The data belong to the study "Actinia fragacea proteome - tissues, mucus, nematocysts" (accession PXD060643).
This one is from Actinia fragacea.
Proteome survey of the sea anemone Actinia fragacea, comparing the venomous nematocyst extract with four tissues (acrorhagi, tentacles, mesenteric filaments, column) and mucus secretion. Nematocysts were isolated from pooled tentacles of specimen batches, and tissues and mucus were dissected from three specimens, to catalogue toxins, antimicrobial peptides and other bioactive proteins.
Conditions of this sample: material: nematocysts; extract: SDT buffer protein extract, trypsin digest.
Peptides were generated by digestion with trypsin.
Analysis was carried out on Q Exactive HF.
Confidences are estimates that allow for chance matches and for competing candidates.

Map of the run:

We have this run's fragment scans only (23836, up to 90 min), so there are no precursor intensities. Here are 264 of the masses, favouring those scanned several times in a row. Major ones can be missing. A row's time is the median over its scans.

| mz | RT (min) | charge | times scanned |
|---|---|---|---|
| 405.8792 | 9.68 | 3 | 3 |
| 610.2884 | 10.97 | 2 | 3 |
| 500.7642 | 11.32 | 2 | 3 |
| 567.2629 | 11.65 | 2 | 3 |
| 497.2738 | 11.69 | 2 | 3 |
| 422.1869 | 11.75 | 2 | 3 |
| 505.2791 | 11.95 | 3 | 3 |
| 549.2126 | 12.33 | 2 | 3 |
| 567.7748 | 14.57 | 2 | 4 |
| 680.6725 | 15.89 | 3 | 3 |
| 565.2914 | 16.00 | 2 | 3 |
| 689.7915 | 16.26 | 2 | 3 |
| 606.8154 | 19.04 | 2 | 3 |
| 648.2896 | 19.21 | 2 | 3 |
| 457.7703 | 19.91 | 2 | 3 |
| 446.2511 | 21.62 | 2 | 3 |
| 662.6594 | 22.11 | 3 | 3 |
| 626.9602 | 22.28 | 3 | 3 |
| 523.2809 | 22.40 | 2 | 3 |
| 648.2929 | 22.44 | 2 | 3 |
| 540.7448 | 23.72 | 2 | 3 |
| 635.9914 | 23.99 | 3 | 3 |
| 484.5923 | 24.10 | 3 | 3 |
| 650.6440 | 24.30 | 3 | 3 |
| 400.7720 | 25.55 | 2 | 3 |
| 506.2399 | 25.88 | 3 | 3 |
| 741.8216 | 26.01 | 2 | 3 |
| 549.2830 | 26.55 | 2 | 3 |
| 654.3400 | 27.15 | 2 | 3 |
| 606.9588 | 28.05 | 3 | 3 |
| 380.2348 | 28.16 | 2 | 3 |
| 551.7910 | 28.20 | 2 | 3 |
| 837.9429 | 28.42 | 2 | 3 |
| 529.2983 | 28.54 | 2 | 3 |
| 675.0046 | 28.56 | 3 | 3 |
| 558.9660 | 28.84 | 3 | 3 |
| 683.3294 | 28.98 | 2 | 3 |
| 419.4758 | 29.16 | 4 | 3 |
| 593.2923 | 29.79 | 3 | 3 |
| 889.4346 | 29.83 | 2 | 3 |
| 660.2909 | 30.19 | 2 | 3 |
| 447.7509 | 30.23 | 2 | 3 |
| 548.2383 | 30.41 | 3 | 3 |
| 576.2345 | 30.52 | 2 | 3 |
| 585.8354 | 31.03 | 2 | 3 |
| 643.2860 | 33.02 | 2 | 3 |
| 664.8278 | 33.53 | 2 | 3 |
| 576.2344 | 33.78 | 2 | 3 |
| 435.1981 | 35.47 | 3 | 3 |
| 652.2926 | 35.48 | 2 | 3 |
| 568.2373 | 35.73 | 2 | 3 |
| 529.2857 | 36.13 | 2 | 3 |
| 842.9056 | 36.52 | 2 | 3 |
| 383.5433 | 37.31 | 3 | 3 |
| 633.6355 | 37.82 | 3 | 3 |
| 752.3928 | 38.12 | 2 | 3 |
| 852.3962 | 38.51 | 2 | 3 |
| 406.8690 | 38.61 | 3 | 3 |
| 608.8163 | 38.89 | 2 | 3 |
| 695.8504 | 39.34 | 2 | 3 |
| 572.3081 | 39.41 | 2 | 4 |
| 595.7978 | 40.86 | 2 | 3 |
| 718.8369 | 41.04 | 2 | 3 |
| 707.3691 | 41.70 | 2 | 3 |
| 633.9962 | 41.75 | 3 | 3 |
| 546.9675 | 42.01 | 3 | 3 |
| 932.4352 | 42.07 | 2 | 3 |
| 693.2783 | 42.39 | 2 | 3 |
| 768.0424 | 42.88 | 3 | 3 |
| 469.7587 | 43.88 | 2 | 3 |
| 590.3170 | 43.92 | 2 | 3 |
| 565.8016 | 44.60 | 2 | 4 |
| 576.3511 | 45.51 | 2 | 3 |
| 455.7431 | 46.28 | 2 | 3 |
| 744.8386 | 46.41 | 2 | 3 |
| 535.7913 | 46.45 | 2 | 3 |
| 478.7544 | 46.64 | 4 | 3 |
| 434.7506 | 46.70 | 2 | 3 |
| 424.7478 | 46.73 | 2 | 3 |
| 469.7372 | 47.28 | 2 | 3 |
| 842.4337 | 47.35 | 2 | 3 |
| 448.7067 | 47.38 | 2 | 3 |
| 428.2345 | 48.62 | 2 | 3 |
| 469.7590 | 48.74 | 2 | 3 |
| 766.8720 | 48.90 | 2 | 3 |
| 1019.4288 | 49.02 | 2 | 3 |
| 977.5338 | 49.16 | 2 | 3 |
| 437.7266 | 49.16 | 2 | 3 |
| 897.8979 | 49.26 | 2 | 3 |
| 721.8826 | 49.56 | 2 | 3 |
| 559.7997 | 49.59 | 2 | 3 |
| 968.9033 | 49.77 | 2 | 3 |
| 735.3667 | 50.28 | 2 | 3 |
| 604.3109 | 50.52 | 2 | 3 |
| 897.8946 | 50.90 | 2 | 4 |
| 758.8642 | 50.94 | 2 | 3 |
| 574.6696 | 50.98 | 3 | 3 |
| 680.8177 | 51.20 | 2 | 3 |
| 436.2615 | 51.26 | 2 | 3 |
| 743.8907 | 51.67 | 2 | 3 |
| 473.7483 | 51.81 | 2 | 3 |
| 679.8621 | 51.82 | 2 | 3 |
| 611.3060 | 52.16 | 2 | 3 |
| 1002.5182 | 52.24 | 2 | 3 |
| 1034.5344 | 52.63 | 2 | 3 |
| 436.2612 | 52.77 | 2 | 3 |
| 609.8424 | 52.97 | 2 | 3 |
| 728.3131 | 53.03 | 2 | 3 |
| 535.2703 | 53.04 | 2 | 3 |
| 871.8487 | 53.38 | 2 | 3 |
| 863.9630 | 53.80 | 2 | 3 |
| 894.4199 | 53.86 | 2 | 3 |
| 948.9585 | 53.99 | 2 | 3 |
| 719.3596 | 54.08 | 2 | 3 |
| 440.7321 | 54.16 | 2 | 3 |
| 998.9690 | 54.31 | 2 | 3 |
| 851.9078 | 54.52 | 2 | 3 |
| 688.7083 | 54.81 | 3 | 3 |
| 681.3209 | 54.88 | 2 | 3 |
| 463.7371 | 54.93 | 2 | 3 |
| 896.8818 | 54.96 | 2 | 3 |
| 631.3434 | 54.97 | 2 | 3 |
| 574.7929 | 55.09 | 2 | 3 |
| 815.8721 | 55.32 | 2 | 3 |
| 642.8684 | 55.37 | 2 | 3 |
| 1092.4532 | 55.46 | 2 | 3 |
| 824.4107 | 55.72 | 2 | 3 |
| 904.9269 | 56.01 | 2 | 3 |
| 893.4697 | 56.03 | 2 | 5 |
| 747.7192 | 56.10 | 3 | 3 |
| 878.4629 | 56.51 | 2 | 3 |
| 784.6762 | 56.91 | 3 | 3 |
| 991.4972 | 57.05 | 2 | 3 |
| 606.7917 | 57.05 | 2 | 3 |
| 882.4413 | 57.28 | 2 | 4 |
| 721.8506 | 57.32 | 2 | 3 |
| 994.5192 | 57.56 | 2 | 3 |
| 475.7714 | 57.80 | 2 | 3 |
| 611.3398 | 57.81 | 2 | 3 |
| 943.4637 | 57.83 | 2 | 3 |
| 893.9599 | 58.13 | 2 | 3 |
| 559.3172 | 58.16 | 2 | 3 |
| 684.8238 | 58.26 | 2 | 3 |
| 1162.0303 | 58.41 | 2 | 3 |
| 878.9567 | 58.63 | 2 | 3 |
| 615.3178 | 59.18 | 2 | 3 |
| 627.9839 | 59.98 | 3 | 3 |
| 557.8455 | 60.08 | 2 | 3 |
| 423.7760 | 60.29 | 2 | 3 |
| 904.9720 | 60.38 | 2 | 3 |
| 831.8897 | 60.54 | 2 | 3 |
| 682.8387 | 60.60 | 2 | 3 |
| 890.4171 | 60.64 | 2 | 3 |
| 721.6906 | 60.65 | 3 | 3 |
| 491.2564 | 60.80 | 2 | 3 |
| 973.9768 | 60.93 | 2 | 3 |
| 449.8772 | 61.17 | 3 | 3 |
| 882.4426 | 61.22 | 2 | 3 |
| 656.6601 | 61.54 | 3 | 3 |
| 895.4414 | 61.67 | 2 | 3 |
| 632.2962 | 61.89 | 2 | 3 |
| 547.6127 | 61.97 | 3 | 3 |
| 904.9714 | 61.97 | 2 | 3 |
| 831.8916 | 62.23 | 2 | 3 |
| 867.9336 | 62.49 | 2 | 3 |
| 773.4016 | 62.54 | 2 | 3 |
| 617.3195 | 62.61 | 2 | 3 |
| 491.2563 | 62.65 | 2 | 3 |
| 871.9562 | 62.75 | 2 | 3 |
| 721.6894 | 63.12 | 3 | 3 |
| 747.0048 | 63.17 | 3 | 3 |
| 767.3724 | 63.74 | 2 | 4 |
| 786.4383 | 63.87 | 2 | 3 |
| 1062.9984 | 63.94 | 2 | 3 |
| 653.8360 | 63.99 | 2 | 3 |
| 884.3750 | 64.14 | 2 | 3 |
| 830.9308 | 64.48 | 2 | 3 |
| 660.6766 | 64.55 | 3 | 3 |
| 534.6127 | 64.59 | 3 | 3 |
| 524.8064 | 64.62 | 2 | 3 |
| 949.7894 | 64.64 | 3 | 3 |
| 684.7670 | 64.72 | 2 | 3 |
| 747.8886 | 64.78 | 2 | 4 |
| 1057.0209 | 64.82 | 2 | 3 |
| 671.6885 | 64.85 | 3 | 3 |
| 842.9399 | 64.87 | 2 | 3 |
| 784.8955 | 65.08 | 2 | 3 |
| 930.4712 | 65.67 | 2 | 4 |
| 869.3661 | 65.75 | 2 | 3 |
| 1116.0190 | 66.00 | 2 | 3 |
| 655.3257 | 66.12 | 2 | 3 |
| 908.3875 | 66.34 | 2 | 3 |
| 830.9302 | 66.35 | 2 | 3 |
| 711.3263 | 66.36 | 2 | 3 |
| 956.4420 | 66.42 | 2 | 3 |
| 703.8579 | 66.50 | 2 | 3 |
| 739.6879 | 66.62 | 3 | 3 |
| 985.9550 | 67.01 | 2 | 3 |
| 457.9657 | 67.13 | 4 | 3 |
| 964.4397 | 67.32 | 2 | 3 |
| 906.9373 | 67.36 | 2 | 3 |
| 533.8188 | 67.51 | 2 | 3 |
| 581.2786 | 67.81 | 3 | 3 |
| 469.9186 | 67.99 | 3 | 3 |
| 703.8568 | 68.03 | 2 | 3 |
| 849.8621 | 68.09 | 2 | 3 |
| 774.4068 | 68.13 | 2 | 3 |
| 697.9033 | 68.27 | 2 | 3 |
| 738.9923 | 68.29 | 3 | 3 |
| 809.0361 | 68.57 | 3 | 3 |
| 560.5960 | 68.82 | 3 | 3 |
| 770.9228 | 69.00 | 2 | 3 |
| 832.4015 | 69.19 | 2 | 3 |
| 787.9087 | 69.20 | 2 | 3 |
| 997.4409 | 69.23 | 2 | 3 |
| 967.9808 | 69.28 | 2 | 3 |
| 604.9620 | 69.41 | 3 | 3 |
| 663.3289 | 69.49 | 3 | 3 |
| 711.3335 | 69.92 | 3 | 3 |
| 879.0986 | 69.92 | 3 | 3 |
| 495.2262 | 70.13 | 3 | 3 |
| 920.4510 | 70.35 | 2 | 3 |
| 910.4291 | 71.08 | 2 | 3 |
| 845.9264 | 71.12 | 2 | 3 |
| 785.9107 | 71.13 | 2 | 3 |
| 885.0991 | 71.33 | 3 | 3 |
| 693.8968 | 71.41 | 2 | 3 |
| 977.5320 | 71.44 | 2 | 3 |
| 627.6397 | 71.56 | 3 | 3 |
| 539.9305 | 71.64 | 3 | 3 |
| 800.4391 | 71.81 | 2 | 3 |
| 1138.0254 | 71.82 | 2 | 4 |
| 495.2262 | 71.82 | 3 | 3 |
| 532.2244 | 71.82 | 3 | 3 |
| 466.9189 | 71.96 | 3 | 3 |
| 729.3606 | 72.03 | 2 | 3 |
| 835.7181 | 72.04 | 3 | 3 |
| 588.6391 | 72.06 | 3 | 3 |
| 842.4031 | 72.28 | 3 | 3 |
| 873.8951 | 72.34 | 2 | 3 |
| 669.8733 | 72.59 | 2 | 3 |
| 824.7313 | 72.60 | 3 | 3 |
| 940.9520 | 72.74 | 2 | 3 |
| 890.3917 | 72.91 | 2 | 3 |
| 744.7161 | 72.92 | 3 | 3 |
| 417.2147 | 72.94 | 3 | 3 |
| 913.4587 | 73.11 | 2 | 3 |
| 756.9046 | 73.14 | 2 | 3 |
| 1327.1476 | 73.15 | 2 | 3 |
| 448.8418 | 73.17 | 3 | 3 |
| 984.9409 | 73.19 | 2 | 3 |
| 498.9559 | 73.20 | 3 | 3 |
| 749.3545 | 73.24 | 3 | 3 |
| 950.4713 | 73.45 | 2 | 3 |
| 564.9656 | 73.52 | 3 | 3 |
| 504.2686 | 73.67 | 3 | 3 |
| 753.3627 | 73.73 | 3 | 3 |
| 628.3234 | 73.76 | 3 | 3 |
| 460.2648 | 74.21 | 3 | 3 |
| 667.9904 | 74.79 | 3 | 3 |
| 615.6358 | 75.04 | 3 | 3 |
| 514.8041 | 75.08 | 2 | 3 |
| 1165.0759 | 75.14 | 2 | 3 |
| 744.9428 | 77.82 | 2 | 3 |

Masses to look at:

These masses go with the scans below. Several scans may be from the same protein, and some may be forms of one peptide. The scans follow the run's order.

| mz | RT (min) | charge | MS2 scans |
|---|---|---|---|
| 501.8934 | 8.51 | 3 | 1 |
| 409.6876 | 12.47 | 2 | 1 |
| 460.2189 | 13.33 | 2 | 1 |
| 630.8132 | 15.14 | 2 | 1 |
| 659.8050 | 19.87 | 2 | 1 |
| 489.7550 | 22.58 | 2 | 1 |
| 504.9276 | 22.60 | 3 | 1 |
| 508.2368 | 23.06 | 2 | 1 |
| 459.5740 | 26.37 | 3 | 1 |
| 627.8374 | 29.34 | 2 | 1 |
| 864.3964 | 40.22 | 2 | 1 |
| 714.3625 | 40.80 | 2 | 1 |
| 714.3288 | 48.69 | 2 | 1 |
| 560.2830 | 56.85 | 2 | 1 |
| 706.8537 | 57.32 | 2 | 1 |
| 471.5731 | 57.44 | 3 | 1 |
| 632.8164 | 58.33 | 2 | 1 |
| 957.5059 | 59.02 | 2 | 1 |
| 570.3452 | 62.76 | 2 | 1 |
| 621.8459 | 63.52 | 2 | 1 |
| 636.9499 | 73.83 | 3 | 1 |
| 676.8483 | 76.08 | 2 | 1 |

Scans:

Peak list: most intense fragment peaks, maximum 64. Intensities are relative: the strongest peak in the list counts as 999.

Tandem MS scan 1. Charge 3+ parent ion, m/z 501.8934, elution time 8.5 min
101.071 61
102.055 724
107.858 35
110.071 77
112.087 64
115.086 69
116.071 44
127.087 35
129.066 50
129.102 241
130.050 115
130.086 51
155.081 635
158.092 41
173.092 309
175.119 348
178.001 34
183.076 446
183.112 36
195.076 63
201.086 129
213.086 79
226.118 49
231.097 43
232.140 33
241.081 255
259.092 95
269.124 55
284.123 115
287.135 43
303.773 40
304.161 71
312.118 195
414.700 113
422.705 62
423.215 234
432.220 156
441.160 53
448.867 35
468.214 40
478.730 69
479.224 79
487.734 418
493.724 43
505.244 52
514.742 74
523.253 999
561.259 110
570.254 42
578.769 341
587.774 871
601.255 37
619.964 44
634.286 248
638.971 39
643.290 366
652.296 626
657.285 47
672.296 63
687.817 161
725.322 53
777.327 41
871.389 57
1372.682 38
Fragment matches:
101.071 → Imm-Q
102.055 → a1
112.087 → Imm-R-NH3
158.092 → y1-NH3
173.092 → a2
175.119 → y1
183.076 → b2-H2O
201.086 → b2
231.097 → int. EE-CO
241.081 → int. EE-H2O
259.092 → int. EE
287.135 → y2-NH3
304.161 → y2
312.118 → b3-H2O
414.700 → y6-NH3++
423.215 → y6++
432.220 → y3
441.160 → b4-H2O
478.730 → y7-H2O++
479.224 → y7-NH3++
487.734 → y7++
514.742 → y8-NH3++
523.253 → y8++
561.259 → y4
578.769 → y9-H2O++
587.774 → y9++
643.290 → y10-H2O++
652.296 → y10++
672.296 → y5-NH3
687.817 → y11++
Ranked matches:
- EAEEAERQEQER 0.99
Protein: Src substrate cortactin-like (LOC116293864, A0A6P8HNF6, Actinia tenebrosa)

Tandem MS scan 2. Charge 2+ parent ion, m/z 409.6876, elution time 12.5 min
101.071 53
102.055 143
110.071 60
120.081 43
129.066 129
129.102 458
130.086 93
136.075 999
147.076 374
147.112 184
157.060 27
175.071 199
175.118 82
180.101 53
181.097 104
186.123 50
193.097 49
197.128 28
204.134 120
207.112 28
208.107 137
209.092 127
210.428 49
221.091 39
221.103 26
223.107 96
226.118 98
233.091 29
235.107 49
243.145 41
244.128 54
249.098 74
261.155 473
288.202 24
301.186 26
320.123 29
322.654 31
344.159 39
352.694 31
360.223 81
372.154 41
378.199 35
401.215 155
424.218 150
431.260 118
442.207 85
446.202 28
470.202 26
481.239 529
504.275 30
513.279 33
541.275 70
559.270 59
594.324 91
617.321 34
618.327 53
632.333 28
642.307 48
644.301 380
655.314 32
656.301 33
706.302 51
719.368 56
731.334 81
Fragment matches:
129.102 → y1-H2O
130.086 → y1-NH3
136.075 → Imm-Y
147.076 → a2
147.112 → y1
157.060 → b2-H2O
175.071 → b2
186.123 → y2-H2O
193.097 → int. YG-CO
204.134 → y2
221.091 → int. YG
243.145 → y3-H2O
244.128 → y3-NH3
261.155 → y3
320.123 → b3-H2O
322.654 → y6++
424.218 → y4
481.239 → y5
644.301 → y6
731.334 → y7
Ranked matches:
- SSYGYGGK 0.99
Protein: Src substrate cortactin-like (LOC116293864, A0A6P8HNF6, Actinia tenebrosa)

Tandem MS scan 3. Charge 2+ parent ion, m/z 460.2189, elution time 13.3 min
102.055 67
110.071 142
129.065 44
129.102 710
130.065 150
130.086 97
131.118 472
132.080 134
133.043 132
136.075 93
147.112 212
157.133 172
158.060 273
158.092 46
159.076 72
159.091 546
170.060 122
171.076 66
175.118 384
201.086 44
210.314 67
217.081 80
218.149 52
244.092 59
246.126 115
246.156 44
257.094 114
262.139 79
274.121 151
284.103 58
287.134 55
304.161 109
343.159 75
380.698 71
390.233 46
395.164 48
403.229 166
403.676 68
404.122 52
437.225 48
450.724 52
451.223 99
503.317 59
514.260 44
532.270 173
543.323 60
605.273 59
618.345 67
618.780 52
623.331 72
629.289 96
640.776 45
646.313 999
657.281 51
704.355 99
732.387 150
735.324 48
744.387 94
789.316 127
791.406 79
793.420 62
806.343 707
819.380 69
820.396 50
Fragment matches:
102.055 → Imm-E
133.043 → Imm-C(cam)
158.092 → y1-NH3
175.118 → y1
246.126 → a2
274.121 → b2
287.134 → y2-NH3
304.161 → y2
343.159 → int. NEV
395.164 → y6-NH3++
403.229 → y3
403.676 → y6++
404.122 → int. C[+57.0215]NE
514.260 → y4-H2O
532.270 → y4
629.289 → y5-NH3
646.313 → y5
789.316 → y6-NH3
806.343 → y6
Ranked matches:
- LC[+57.0215]NEVER 0.99
Protein: Vinculin (LOC116293823, A0A6P8HPZ5, Actinia tenebrosa)
Apparently also in the isolation window: WNDLKDK/2 at m/z 459.74, with y1 147.112, y2 262.139, y3 390.233, y4 503.317, y5 618.345, y6 732.387

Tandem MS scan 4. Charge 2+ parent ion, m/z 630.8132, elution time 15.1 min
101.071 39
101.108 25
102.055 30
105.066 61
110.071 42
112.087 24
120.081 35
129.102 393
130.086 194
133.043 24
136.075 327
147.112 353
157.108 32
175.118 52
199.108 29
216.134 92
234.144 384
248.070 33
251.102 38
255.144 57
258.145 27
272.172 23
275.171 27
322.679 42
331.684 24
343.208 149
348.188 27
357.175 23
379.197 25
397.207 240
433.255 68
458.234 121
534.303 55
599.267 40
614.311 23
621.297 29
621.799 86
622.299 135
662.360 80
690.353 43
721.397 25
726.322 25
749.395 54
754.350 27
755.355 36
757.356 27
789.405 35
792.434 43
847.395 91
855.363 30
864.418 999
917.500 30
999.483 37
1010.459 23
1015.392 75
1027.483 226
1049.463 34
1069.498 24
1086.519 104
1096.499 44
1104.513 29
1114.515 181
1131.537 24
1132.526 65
Fragment matches:
101.071 → Imm-Q
101.108 → Imm-K
112.087 → Imm-R-NH3
129.102 → y1-H2O
130.086 → y1-NH3
136.075 → Imm-Y
147.112 → y1
216.134 → y2-H2O
234.144 → y2
251.102 → int. YS
322.679 → b5-H2O++
331.684 → b5++
379.197 → y3-H2O
397.207 → y3
433.255 → b3
534.303 → b4
599.267 → y5
622.299 → parent-NH3++
662.360 → b5
721.397 → a6
749.395 → b6
847.395 → b7-NH3
864.418 → b7
999.483 → a8
1010.459 → b8-NH3
1027.483 → b8
1086.519 → a9
1096.499 → b9-H2O
1104.513 → y9
1114.515 → b9
Ranked matches:
- RLYTQSDYSK 0.99
Protein: Cytochrome c oxidase subunit NDUFA4-like (LOC116300047, A0A6P8I9G1, Actinia tenebrosa)

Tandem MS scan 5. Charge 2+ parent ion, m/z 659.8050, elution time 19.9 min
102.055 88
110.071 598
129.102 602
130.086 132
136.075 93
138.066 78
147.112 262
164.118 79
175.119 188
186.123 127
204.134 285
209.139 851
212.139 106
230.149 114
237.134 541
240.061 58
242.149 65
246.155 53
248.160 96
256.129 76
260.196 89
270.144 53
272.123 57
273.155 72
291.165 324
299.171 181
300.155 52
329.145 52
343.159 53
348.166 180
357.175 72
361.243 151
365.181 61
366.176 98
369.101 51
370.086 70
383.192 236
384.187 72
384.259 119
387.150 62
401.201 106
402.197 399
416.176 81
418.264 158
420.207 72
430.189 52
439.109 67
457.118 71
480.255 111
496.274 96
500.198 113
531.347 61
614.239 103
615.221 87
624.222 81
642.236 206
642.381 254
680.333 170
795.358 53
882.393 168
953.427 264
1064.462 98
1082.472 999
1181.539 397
Fragment matches:
102.055 → Imm-E
110.071 → Imm-H
136.075 → Imm-Y
175.119 → y1
209.139 → a2
237.134 → b2
246.155 → y2
272.123 → int. AEA
300.155 → int. VEA
348.166 → b3-H2O
366.176 → b3
387.150 → int. DAEA
480.255 → y4
680.333 → y6
795.358 → y7
882.393 → y8
953.427 → y9
1064.462 → y10-H2O
1082.472 → y10
1181.539 → y11
Ranked matches:
- HVEASDAEAYAR 0.99
Protein: Ras-related protein Rab-21 (LOC116289400, A0A6P8HAK0, Actinia tenebrosa)

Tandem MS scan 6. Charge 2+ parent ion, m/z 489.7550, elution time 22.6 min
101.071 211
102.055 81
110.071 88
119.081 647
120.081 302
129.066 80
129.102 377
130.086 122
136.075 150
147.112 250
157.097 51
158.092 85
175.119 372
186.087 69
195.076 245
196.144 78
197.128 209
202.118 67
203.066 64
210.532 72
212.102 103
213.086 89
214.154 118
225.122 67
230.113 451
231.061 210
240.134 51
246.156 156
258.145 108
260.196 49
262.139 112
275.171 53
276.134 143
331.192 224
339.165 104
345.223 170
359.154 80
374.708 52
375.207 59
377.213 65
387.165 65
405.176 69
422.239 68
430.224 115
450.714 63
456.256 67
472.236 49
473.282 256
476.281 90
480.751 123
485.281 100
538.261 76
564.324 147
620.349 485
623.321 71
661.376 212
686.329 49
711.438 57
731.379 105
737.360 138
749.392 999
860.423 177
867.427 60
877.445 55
Fragment matches:
101.071 → Imm-Q
102.055 → Imm-E
120.081 → Imm-F
158.092 → y1-NH3
175.119 → y1
202.118 → a2
212.102 → b2-H2O
213.086 → b2-NH3
230.113 → b2
246.156 → y2
276.134 → int. FQ
345.223 → y3
359.154 → b3
387.165 → int. QEF-H2O
405.176 → int. QEF
430.224 → y7-H2O++
456.256 → y4-NH3
473.282 → y4
480.751 → parent-H2O++
620.349 → y5
731.379 → y6-H2O
749.392 → y6
860.423 → y7-NH3
877.445 → y7
Ranked matches:
- TQEFQVAR 0.99
Protein: Phenylalanine--tRNA ligase beta subunit (LOC116300149, A0A6P8IBR1, Actinia tenebrosa)

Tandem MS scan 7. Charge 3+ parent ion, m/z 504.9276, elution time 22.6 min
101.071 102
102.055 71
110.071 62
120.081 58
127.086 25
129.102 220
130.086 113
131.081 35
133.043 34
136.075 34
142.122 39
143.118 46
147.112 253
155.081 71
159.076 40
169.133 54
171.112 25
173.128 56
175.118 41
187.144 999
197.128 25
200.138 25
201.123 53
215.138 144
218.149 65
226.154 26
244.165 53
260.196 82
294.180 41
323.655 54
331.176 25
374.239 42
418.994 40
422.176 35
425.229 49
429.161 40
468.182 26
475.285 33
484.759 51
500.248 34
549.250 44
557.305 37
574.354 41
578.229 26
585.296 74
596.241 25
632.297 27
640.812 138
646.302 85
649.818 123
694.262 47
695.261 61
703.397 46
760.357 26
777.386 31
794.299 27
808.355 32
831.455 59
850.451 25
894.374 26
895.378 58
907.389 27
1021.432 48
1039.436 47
Fragment matches:
101.071 → Imm-Q
102.055 → Imm-E
110.071 → Imm-H
129.102 → y1-H2O
130.086 → y1-NH3
147.112 → y1
173.128 → int. SL-CO
187.144 → a2
197.128 → b2-H2O
201.123 → int. SL
215.138 → b2
244.165 → y4++
260.196 → y2
374.239 → y3
484.759 → y8++
574.354 → y5
585.296 → y11++
640.812 → y12-H2O++
649.818 → y12++
703.397 → y6
831.455 → y7
Ranked matches:
- TIEGSGHQESLNIK 0.99
Protein: Src substrate cortactin-like (LOC116293864, A0A6P8HNF6, Actinia tenebrosa)

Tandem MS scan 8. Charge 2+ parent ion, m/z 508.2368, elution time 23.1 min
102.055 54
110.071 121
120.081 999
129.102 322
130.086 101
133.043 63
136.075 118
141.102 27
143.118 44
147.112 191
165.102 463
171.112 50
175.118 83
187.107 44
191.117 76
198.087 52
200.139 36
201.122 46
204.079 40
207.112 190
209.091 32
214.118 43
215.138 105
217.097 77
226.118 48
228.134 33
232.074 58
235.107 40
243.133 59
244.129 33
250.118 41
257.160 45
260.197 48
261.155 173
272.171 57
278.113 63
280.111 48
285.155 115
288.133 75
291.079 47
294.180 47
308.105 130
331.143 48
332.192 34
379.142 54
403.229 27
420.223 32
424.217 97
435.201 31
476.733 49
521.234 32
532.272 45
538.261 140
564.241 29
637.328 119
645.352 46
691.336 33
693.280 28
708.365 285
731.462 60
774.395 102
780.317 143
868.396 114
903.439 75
Fragment matches:
120.081 → Imm-F
129.102 → y1-H2O
130.086 → y1-NH3
133.043 → Imm-C(cam)
136.075 → Imm-Y
143.118 → int. AV-CO
147.112 → y1
171.112 → int. AV
204.079 → int. C[+57.0215]A-CO
214.118 → int. VN
232.074 → int. C[+57.0215]A
244.129 → y2-NH3
250.118 → int. NY-CO
261.155 → y2
278.113 → int. NY
280.111 → a2
285.155 → int. AVN
308.105 → b2
331.143 → int. C[+57.0215]AV
379.142 → b3
424.217 → y3
521.234 → y4-NH3
538.261 → y4
637.328 → y5
691.336 → y6-NH3
708.365 → y6
868.396 → y7
Ranked matches:
- FC[+57.0215]AVNYNK 0.99
Protein: Phenylalanine--tRNA ligase beta subunit (LOC116300149, A0A6P8IBR1, Actinia tenebrosa)
Apparently also in the isolation window: IEELEAAGGK/2 at m/z 508.77, with b2 243.133, y4 332.192, y5 403.229, y6 532.272, y7 645.352, y8 774.395, y9 903.439

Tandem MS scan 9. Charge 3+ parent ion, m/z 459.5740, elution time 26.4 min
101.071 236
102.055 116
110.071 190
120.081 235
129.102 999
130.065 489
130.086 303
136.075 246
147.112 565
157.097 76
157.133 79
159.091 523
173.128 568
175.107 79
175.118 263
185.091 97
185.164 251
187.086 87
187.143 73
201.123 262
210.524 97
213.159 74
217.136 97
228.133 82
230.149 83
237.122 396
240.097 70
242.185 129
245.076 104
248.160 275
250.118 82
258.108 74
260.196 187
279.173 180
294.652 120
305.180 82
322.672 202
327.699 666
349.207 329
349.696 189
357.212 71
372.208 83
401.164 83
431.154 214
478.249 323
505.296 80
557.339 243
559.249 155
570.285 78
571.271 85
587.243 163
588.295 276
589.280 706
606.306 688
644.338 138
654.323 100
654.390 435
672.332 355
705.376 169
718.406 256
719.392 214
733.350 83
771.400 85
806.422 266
Fragment matches:
101.071 → Imm-Q
102.055 → Imm-E
129.102 → y1-H2O
130.086 → y1-NH3
147.112 → y1
159.091 → Imm-W
175.107 → y3++
230.149 → y2-H2O
242.185 → b2
248.160 → y2
294.652 → y5-H2O++
349.207 → y3
357.212 → b3
431.154 → int. DEW
478.249 → y4
559.249 → int. KDEW
588.295 → y5-H2O
589.280 → y5-NH3
606.306 → y5
644.338 → a5
654.323 → b5-H2O
672.332 → b5
705.376 → y6
771.400 → b6
Ranked matches:
- LKDEWVQETTK 0.99
Protein: Vinculin (LOC116293823, A0A6P8HPZ5, Actinia tenebrosa)

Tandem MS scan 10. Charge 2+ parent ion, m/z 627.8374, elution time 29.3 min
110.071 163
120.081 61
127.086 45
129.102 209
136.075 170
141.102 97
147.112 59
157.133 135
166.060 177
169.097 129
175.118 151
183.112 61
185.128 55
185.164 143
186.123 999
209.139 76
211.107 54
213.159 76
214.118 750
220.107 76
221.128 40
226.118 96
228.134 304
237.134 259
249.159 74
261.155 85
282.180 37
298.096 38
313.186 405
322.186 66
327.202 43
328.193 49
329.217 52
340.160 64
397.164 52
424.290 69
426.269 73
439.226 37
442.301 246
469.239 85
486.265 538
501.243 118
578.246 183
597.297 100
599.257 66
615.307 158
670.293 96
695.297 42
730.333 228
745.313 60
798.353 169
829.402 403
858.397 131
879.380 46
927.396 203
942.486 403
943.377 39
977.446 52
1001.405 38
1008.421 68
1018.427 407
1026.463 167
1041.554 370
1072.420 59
Fragment matches:
129.102 → y1-H2O
147.112 → y1
185.164 → int. VI-CO
186.123 → a2
213.159 → int. VI
214.118 → b2
226.118 → int. PQ
261.155 → y2
313.186 → b3
340.160 → int. PQN
426.269 → b4
469.239 → y4-NH3
486.265 → y4
597.297 → y5-H2O
615.307 → y5
730.333 → y6
829.402 → y7
942.486 → y8
1041.554 → y9
Ranked matches:
- NVVIVDEPQNK 0.99
Protein: Ras-related protein Rab-21 (LOC116289400, A0A6P8HAK0, Actinia tenebrosa)

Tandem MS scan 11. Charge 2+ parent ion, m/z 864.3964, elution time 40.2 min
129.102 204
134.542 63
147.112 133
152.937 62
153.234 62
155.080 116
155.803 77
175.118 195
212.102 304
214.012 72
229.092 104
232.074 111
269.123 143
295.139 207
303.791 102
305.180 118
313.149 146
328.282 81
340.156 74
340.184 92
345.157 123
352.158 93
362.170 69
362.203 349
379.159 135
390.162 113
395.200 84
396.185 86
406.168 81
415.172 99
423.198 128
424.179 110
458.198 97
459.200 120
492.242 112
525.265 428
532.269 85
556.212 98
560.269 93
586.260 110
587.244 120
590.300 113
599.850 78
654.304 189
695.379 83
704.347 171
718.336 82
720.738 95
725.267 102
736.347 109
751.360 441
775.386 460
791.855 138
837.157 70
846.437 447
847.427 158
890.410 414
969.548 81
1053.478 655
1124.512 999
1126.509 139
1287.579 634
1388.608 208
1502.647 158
Fragment matches:
155.080 → int. GP
175.118 → y1
212.102 → int. PN
269.123 → int. GPN
295.139 → int. PNT-H2O
313.149 → int. PNT
340.156 → b4
379.159 → int. NTY
423.198 → b5-H2O
424.179 → b5-NH3
586.260 → b6-H2O
587.244 → b6-NH3
590.300 → y5
704.347 → y6
775.386 → y7
791.855 → y14-NH3++
890.410 → y8
1053.478 → y9
1124.512 → y10
1287.579 → y11
1388.608 → y12
1502.647 → y13
Ranked matches:
- AGPNTYAYDANGNMIR 0.99
Protein: Uncharacterized protein LOC116308774 (LOC116308774, A0A6P8JFN3, Actinia tenebrosa)

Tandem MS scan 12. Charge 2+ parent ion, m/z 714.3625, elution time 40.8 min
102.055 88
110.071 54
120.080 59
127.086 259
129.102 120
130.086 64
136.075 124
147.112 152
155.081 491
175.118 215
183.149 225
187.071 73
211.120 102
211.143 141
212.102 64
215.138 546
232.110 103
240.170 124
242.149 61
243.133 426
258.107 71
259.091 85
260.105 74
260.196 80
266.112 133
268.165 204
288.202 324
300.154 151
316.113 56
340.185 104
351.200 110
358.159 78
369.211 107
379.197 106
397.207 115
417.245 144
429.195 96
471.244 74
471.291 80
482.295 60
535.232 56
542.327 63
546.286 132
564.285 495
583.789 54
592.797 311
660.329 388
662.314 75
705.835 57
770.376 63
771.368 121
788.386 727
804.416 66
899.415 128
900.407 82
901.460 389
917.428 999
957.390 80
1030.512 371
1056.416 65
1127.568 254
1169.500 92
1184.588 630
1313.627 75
Fragment matches:
102.055 → Imm-E
127.086 → int. GP-CO
155.081 → int. GP
175.118 → y1
183.149 → int. PL-CO
187.071 → int. EG
211.143 → int. PL
215.138 → a2
243.133 → b2
258.107 → int. EQ
259.091 → int. EE
268.165 → int. GPL
288.202 → y2
300.154 → b3
340.185 → int. PLE
369.211 → a4
379.197 → b4-H2O
397.207 → b4
417.245 → y3
546.286 → y4
564.285 → y9++
583.789 → y10-H2O++
592.797 → y10++
660.329 → y5
770.376 → y6-H2O
771.368 → y6-NH3
788.386 → y6
899.415 → y7-H2O
900.407 → y7-NH3
917.428 → y7
1030.512 → y8
1127.568 → y9
1184.588 → y10
1313.627 → y11
Ranked matches:
- LEGPLEQNEELR isolated at M+1 0.99
Protein: Adipocyte plasma membrane-associated protein-like (LOC116306351, A0A6P8IXU7, Actinia tenebrosa)

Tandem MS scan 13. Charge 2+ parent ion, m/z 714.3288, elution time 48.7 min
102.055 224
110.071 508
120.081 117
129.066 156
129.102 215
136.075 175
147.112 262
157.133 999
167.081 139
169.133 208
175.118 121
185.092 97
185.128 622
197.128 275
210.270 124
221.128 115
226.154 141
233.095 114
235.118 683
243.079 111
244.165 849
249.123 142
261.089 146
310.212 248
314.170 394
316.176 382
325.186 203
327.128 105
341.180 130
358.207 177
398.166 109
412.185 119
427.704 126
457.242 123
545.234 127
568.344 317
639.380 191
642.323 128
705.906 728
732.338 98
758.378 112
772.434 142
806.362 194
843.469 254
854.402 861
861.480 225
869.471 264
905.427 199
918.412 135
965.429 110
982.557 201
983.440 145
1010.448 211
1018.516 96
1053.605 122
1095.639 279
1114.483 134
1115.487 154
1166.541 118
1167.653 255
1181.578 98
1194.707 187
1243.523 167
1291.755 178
Fragment matches:
102.055 → Imm-E
120.081 → Imm-F
129.102 → y1-H2O
136.075 → Imm-Y
147.112 → y1
157.133 → a2
185.128 → b2
314.170 → b3
327.128 → int. PDN
398.166 → int. PDNA
427.704 → y7++
457.242 → y3
545.234 → int. PDNAF
642.323 → y5
854.402 → y7
965.429 → y8-H2O
983.440 → y8
1114.483 → y9
1115.487 → y9 M+1
1243.523 → y10
Ranked matches:
- AIEMEPDNAFYK 0.99
Protein: Small glutamine-rich tetratricopeptide repeat-containing protein alpha-like (LOC116307820, A0A6P8J2Y9, Actinia tenebrosa)

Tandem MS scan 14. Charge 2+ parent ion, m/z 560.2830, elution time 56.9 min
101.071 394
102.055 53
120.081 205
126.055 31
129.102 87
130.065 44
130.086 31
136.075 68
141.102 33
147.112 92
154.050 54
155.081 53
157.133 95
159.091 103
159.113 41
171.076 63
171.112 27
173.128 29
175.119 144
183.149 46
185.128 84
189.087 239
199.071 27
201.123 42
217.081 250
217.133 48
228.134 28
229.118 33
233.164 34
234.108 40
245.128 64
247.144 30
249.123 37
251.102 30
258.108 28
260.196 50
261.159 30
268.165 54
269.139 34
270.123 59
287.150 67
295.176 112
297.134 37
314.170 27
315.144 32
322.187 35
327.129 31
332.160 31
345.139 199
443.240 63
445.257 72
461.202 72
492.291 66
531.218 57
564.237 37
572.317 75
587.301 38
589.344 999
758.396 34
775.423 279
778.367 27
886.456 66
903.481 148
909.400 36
Fragment matches:
101.071 → Imm-Q
102.055 → Imm-E
120.081 → Imm-F
155.081 → int. PG
159.091 → Imm-W
171.112 → int. GI
175.119 → y1
189.087 → a2
199.071 → b2-H2O
217.081 → b2
233.164 → int. IF-CO
258.108 → int. EQ
261.159 → int. IF
268.165 → int. PGI
287.150 → int. QW-CO
295.176 → y5++
315.144 → int. QW
322.187 → y2
327.129 → b3-H2O
345.139 → b3
492.291 → y4
531.218 → b4
572.317 → y5-NH3
589.344 → y5
758.396 → y6-NH3
775.423 → y6
886.456 → y7-NH3
903.481 → y7
Ranked matches:
- SEQWPGIFR 0.99
Protein: Protein-L-isoaspartate O-methyltransferase (LOC116293416, A0A6P8HNT2, Actinia tenebrosa)

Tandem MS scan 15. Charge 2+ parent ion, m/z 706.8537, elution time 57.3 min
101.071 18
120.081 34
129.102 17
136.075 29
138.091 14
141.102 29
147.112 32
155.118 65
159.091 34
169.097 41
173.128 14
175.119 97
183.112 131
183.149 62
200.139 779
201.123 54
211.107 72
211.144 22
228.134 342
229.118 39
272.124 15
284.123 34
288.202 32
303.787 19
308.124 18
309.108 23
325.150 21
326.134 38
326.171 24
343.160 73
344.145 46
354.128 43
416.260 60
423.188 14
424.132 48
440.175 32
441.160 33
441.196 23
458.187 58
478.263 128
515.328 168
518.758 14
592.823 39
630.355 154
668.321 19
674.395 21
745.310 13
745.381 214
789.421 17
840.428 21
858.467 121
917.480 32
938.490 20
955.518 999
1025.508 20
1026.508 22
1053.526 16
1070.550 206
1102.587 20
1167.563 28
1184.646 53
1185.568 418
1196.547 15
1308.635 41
Fragment matches:
101.071 → Imm-Q
175.119 → y1
183.149 → int. PI-CO
200.139 → a2
201.123 → int. LD-CO
211.107 → b2-NH3
211.144 → int. PI
228.134 → b2
229.118 → int. LD
288.202 → y2
325.150 → b3-H2O
326.134 → b3-NH3
326.171 → int. DPI
343.160 → b3
344.145 → int. LDD
416.260 → y3
440.175 → b4-H2O
441.160 → b4-NH3
441.196 → int. LDDP
458.187 → b4
478.263 → y8++
515.328 → y4
630.355 → y5
668.321 → b6
745.381 → y6
858.467 → y7
938.490 → y8-NH3
955.518 → y8
1053.526 → y9-NH3
1070.550 → y9
1167.563 → y10-H2O
1185.568 → y10
Ranked matches:
- NLDDPIDDVQLR 0.99
Protein: Polyadenylate-binding protein (LOC116287372, A0A6P8H2S9, Actinia tenebrosa)

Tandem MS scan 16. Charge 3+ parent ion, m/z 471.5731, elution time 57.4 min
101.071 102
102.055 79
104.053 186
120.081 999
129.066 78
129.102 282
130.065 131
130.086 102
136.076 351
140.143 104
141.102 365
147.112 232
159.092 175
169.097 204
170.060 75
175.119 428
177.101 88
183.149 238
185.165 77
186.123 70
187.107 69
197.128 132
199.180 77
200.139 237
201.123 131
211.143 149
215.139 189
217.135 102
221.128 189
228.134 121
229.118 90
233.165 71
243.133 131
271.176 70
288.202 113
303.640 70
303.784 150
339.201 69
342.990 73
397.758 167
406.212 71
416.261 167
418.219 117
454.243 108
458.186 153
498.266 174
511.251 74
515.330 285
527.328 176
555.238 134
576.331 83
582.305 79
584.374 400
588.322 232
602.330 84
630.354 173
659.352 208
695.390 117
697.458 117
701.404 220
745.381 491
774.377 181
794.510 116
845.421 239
Same neutral mass as scan 15, in a different charge state and at about the same time. Recurring here: that scan's b2, b4, y1, y2, y3, y4, y5 and y6.
Fragment matches:
101.071 → Imm-Q
175.119 → y1
200.139 → a2
228.134 → b2
271.176 → y2-NH3
288.202 → y2
416.261 → y3
458.186 → b4
515.330 → y4
555.238 → b5
630.354 → y5
745.381 → y6
Ranked matches:
- NLDDPIDDVQLR 0.99
Protein: Polyadenylate-binding protein (LOC116287372, A0A6P8H2S9, Actinia tenebrosa)

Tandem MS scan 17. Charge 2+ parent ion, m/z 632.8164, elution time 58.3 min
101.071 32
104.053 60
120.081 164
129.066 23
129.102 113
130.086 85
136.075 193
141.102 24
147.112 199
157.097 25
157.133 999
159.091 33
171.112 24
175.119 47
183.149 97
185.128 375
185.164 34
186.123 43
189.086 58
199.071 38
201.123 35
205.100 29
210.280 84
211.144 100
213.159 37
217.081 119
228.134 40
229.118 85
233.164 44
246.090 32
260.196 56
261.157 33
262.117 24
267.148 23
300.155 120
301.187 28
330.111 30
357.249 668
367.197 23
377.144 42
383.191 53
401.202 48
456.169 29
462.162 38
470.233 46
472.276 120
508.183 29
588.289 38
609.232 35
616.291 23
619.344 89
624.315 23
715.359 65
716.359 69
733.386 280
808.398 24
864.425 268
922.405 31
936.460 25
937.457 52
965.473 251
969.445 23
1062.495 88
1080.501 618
Fragment matches:
104.053 → Imm-M
120.081 → Imm-F
129.102 → y1-H2O
130.086 → y1-NH3
147.112 → y1
157.133 → a2
183.149 → int. PI-CO
185.128 → b2
189.086 → int. DT-CO
199.071 → int. DT-H2O
201.123 → int. LD-CO
211.144 → int. PI
217.081 → int. DT
229.118 → int. LD
246.090 → int. MN
260.196 → y2
262.117 → int. NF
300.155 → b3
357.249 → y3
367.197 → y6++
377.144 → int. NFD
383.191 → b4-H2O
401.202 → b4
462.162 → int. DTMN
472.276 → y4
508.183 → int. MNFD
588.289 → y10-H2O++
619.344 → y5
716.359 → y6-NH3
733.386 → y6
864.425 → y7
965.473 → y8
1062.495 → y9-H2O
1080.501 → y9
Ranked matches:
- ALDTMNFDPIK 0.99
Protein: Polyadenylate-binding protein (LOC116287372, A0A6P8H2S9, Actinia tenebrosa)

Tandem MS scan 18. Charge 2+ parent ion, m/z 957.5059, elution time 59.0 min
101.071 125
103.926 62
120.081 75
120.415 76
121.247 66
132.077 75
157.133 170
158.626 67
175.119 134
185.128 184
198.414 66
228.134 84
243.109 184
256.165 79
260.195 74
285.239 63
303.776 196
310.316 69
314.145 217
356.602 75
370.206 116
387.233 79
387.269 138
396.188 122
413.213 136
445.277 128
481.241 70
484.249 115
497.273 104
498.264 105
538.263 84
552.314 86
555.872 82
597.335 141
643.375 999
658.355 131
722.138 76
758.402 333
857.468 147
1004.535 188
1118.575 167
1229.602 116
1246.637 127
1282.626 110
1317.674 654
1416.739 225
Fragment matches:
101.071 → Imm-Q
120.081 → Imm-F
157.133 → a2
185.128 → b2
228.134 → int. QV
243.109 → int. NQ
256.165 → b3
260.195 → y2
314.145 → int. ANQ
370.206 → b4
413.213 → int. ANQV
445.277 → y4
481.241 → b5-NH3
497.273 → int. PTGQI
498.264 → b5
597.335 → b6
643.375 → y6
758.402 → y7
857.468 → y8
1004.535 → y9
1118.575 → y10
1229.602 → y11-NH3
1246.637 → y11
1317.674 → y12
1416.739 → y13
Ranked matches:
- AIANQVAQNFVDPTGQIK 0.99
Protein: Vinculin (LOC116293823, A0A6P8HPZ5, Actinia tenebrosa)

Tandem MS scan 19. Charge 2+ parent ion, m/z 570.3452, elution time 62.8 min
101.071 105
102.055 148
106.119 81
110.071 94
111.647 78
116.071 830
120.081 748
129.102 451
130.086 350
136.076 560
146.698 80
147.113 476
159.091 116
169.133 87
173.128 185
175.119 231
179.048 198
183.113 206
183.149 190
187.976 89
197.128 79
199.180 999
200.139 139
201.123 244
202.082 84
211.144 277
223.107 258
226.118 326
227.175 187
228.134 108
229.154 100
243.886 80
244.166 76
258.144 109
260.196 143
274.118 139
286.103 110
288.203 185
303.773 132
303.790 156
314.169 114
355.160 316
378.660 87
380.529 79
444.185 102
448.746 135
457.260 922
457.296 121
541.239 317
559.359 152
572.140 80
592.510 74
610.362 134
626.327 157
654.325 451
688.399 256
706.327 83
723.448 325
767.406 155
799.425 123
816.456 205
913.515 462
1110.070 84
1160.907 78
Fragment matches:
101.071 → Imm-Q
102.055 → Imm-E
129.102 → y1-H2O
130.086 → y1-NH3
147.113 → y1
159.091 → Imm-W
199.180 → a2
227.175 → b2
260.196 → y2
355.160 → int. PQE
444.185 → int. QEW
448.746 → y7-NH3++
457.260 → y7++
541.239 → int. PQEW
559.359 → y4
654.325 → int. PQEWI
688.399 → y5
767.406 → b6
799.425 → y6-NH3
816.456 → y6
913.515 → y7
Ranked matches:
- LIPQEWIIK 0.99
Protein: Adipocyte plasma membrane-associated protein-like (LOC116306351, A0A6P8IXU7, Actinia tenebrosa)

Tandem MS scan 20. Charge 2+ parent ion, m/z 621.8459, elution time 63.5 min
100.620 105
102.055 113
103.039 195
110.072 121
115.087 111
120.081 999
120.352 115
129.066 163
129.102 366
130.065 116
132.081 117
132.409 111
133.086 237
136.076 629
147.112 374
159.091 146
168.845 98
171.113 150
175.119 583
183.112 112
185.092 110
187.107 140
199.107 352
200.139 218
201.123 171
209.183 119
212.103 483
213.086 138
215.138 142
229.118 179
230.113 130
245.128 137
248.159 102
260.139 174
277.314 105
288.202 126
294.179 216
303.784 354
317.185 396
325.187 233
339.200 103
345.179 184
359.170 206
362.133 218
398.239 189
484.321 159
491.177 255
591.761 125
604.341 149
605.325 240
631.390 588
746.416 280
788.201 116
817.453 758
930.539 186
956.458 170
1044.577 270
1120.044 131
Fragment matches:
120.081 → Imm-F
171.113 → a2
175.119 → y1
199.107 → b2
288.202 → y2
325.187 → int. PNI
484.321 → y4
631.390 → y5
746.416 → y6
817.453 → y7
930.539 → y8
1044.577 → y9
Ranked matches:
- TPNIADFPVLR 0.99
Protein: a variant or close relative of Uncharacterized protein LOC116301621 (LOC116301621, A0A6P8IJD1, Actinia tenebrosa)

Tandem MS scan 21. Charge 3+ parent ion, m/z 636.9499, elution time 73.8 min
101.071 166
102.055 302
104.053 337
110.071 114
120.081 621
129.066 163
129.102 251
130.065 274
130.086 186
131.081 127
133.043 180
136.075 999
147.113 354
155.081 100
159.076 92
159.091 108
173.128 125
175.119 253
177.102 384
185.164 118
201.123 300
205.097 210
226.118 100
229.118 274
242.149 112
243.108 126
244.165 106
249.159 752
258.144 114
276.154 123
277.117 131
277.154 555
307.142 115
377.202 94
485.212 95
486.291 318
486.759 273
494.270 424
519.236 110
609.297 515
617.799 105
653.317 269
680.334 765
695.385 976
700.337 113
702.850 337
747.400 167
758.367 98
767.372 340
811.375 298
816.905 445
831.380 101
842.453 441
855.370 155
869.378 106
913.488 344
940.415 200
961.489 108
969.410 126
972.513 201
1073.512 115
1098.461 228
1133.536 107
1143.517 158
Fragment matches:
101.071 → a2
102.055 → Imm-E
104.053 → Imm-M
110.071 → Imm-H
120.081 → Imm-F
129.066 → b2
175.119 → y1
243.108 → b3
485.212 → b9++
494.270 → y4
609.297 → y5
680.334 → y6
811.375 → y7
855.370 → b8
940.415 → y8
969.410 → b9
1098.461 → b10
Ranked matches:
- AGNFEHQANEMADTAFR 0.99
Protein: Vinculin (LOC116293823, A0A6P8HPZ5, Actinia tenebrosa)

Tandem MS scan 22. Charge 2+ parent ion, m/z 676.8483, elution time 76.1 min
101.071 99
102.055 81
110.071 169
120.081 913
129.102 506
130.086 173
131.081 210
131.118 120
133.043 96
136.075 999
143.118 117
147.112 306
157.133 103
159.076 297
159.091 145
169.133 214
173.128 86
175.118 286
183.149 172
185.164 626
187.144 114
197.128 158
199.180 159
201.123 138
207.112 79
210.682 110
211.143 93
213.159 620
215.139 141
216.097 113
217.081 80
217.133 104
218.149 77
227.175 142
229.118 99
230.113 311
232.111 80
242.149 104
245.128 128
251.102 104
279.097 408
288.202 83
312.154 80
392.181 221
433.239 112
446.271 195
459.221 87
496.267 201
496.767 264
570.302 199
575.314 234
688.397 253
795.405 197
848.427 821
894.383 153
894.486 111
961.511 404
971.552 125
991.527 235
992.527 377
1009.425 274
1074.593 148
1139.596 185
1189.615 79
Fragment matches:
102.055 → Imm-E
133.043 → Imm-C(cam)
136.075 → Imm-Y
175.118 → y1
251.102 → a2
279.097 → b2
392.181 → b3
446.271 → y4
575.314 → y5
688.397 → y6
848.427 → y7
961.511 → y8
1074.593 → y9
1189.615 → y10
Ranked matches:
- YDLLC[+57.0215]LEGLTR 0.99
Protein: Phenylalanine--tRNA ligase beta subunit (LOC116300149, A0A6P8IBR1, Actinia tenebrosa)

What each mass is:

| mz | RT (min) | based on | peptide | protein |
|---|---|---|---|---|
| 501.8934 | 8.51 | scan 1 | EAEEAERQEQER | Src substrate cortactin-like (A0A6P8HNF6) |
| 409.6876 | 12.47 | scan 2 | SSYGYGGK | Src substrate cortactin-like (A0A6P8HNF6) |
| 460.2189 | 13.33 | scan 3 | LC[+57.0215]NEVER | Vinculin (A0A6P8HPZ5) |
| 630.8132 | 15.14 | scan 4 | RLYTQSDYSK | Cytochrome c oxidase subunit NDUFA4-like (A0A6P8I9G1) |
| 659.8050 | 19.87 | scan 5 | HVEASDAEAYAR | Ras-related protein Rab-21 (A0A6P8HAK0) |
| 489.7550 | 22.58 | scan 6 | TQEFQVAR | Phenylalanine--tRNA ligase beta subunit (A0A6P8IBR1) |
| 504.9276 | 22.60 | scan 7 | TIEGSGHQESLNIK | Src substrate cortactin-like (A0A6P8HNF6) |
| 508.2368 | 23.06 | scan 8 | FC[+57.0215]AVNYNK | Phenylalanine--tRNA ligase beta subunit (A0A6P8IBR1) |
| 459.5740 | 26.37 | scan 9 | LKDEWVQETTK | Vinculin (A0A6P8HPZ5) |
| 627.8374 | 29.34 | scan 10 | NVVIVDEPQNK | Ras-related protein Rab-21 (A0A6P8HAK0) |
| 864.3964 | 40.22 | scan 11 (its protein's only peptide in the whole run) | AGPNTYAYDANGNMIR | Uncharacterized protein LOC116308774 (A0A6P8JFN3) (rests on one peptide) |
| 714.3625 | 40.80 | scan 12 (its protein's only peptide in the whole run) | LEGPLEQNEELR isolated at M+1 | Adipocyte plasma membrane-associated protein-like (A0A6P8IXU7) (rests on one peptide) |
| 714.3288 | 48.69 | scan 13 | AIEMEPDNAFYK | Small glutamine-rich tetratricopeptide repeat-containing protein alpha-like (A0A6P8J2Y9) |
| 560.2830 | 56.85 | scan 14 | SEQWPGIFR | Protein-L-isoaspartate O-methyltransferase (A0A6P8HNT2) |
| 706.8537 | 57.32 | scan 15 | NLDDPIDDVQLR | Polyadenylate-binding protein (A0A6P8H2S9) |
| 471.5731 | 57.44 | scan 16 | NLDDPIDDVQLR | Polyadenylate-binding protein (A0A6P8H2S9) |
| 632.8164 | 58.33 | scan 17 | ALDTMNFDPIK | Polyadenylate-binding protein (A0A6P8H2S9) |
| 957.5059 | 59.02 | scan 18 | AIANQVAQNFVDPTGQIK | Vinculin (A0A6P8HPZ5) |
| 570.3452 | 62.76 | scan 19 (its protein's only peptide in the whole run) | LIPQEWIIK | Adipocyte plasma membrane-associated protein-like (A0A6P8IXU7) (rests on one peptide) |
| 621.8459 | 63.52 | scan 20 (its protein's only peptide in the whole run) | TPNIADFPVLR | a variant or close relative of Uncharacterized protein LOC116301621 (A0A6P8IJD1) (rests on one peptide) |
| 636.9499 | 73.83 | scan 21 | AGNFEHQANEMADTAFR | Vinculin (A0A6P8HPZ5) |
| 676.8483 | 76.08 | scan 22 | YDLLC[+57.0215]LEGLTR | Phenylalanine--tRNA ligase beta subunit (A0A6P8IBR1) |

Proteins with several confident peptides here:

- Scans 1, 2 and 7: 3 peptides of Src substrate cortactin-like (LOC116293864, A0A6P8HNF6, Actinia tenebrosa). These scans cover residues 43-56, 80-87 and 431-442 of its 534 residues.
- Scans 3, 9, 18 and 21: 4 peptides of Vinculin (LOC116293823, A0A6P8HPZ5, Actinia tenebrosa). These scans cover residues 433-439, 479-496, 519-535 and 588-598 of its 970 residues.
- Scans 5 and 10: 2 peptides of Ras-related protein Rab-21 (LOC116289400, A0A6P8HAK0, Actinia tenebrosa). These scans cover residues 131-142 and 197-207 of its 217 residues.
- Scans 6, 8 and 22: 3 peptides of Phenylalanine--tRNA ligase beta subunit (LOC116300149, A0A6P8IBR1, Actinia tenebrosa). These scans cover residues 65-75, 437-444 and 490-497 of its 587 residues.
- Scans 12 and 19: 2 peptides of Adipocyte plasma membrane-associated protein-like (LOC116306351, A0A6P8IXU7, Actinia tenebrosa). These scans cover residues 67-78 and 336-344 of its 401 residues.
- Scans 15, 16 and 17: 2 peptides of Polyadenylate-binding protein (LOC116287372, A0A6P8H2S9, Actinia tenebrosa). These scans cover residues 69-79 and 302-313 of its 622 residues.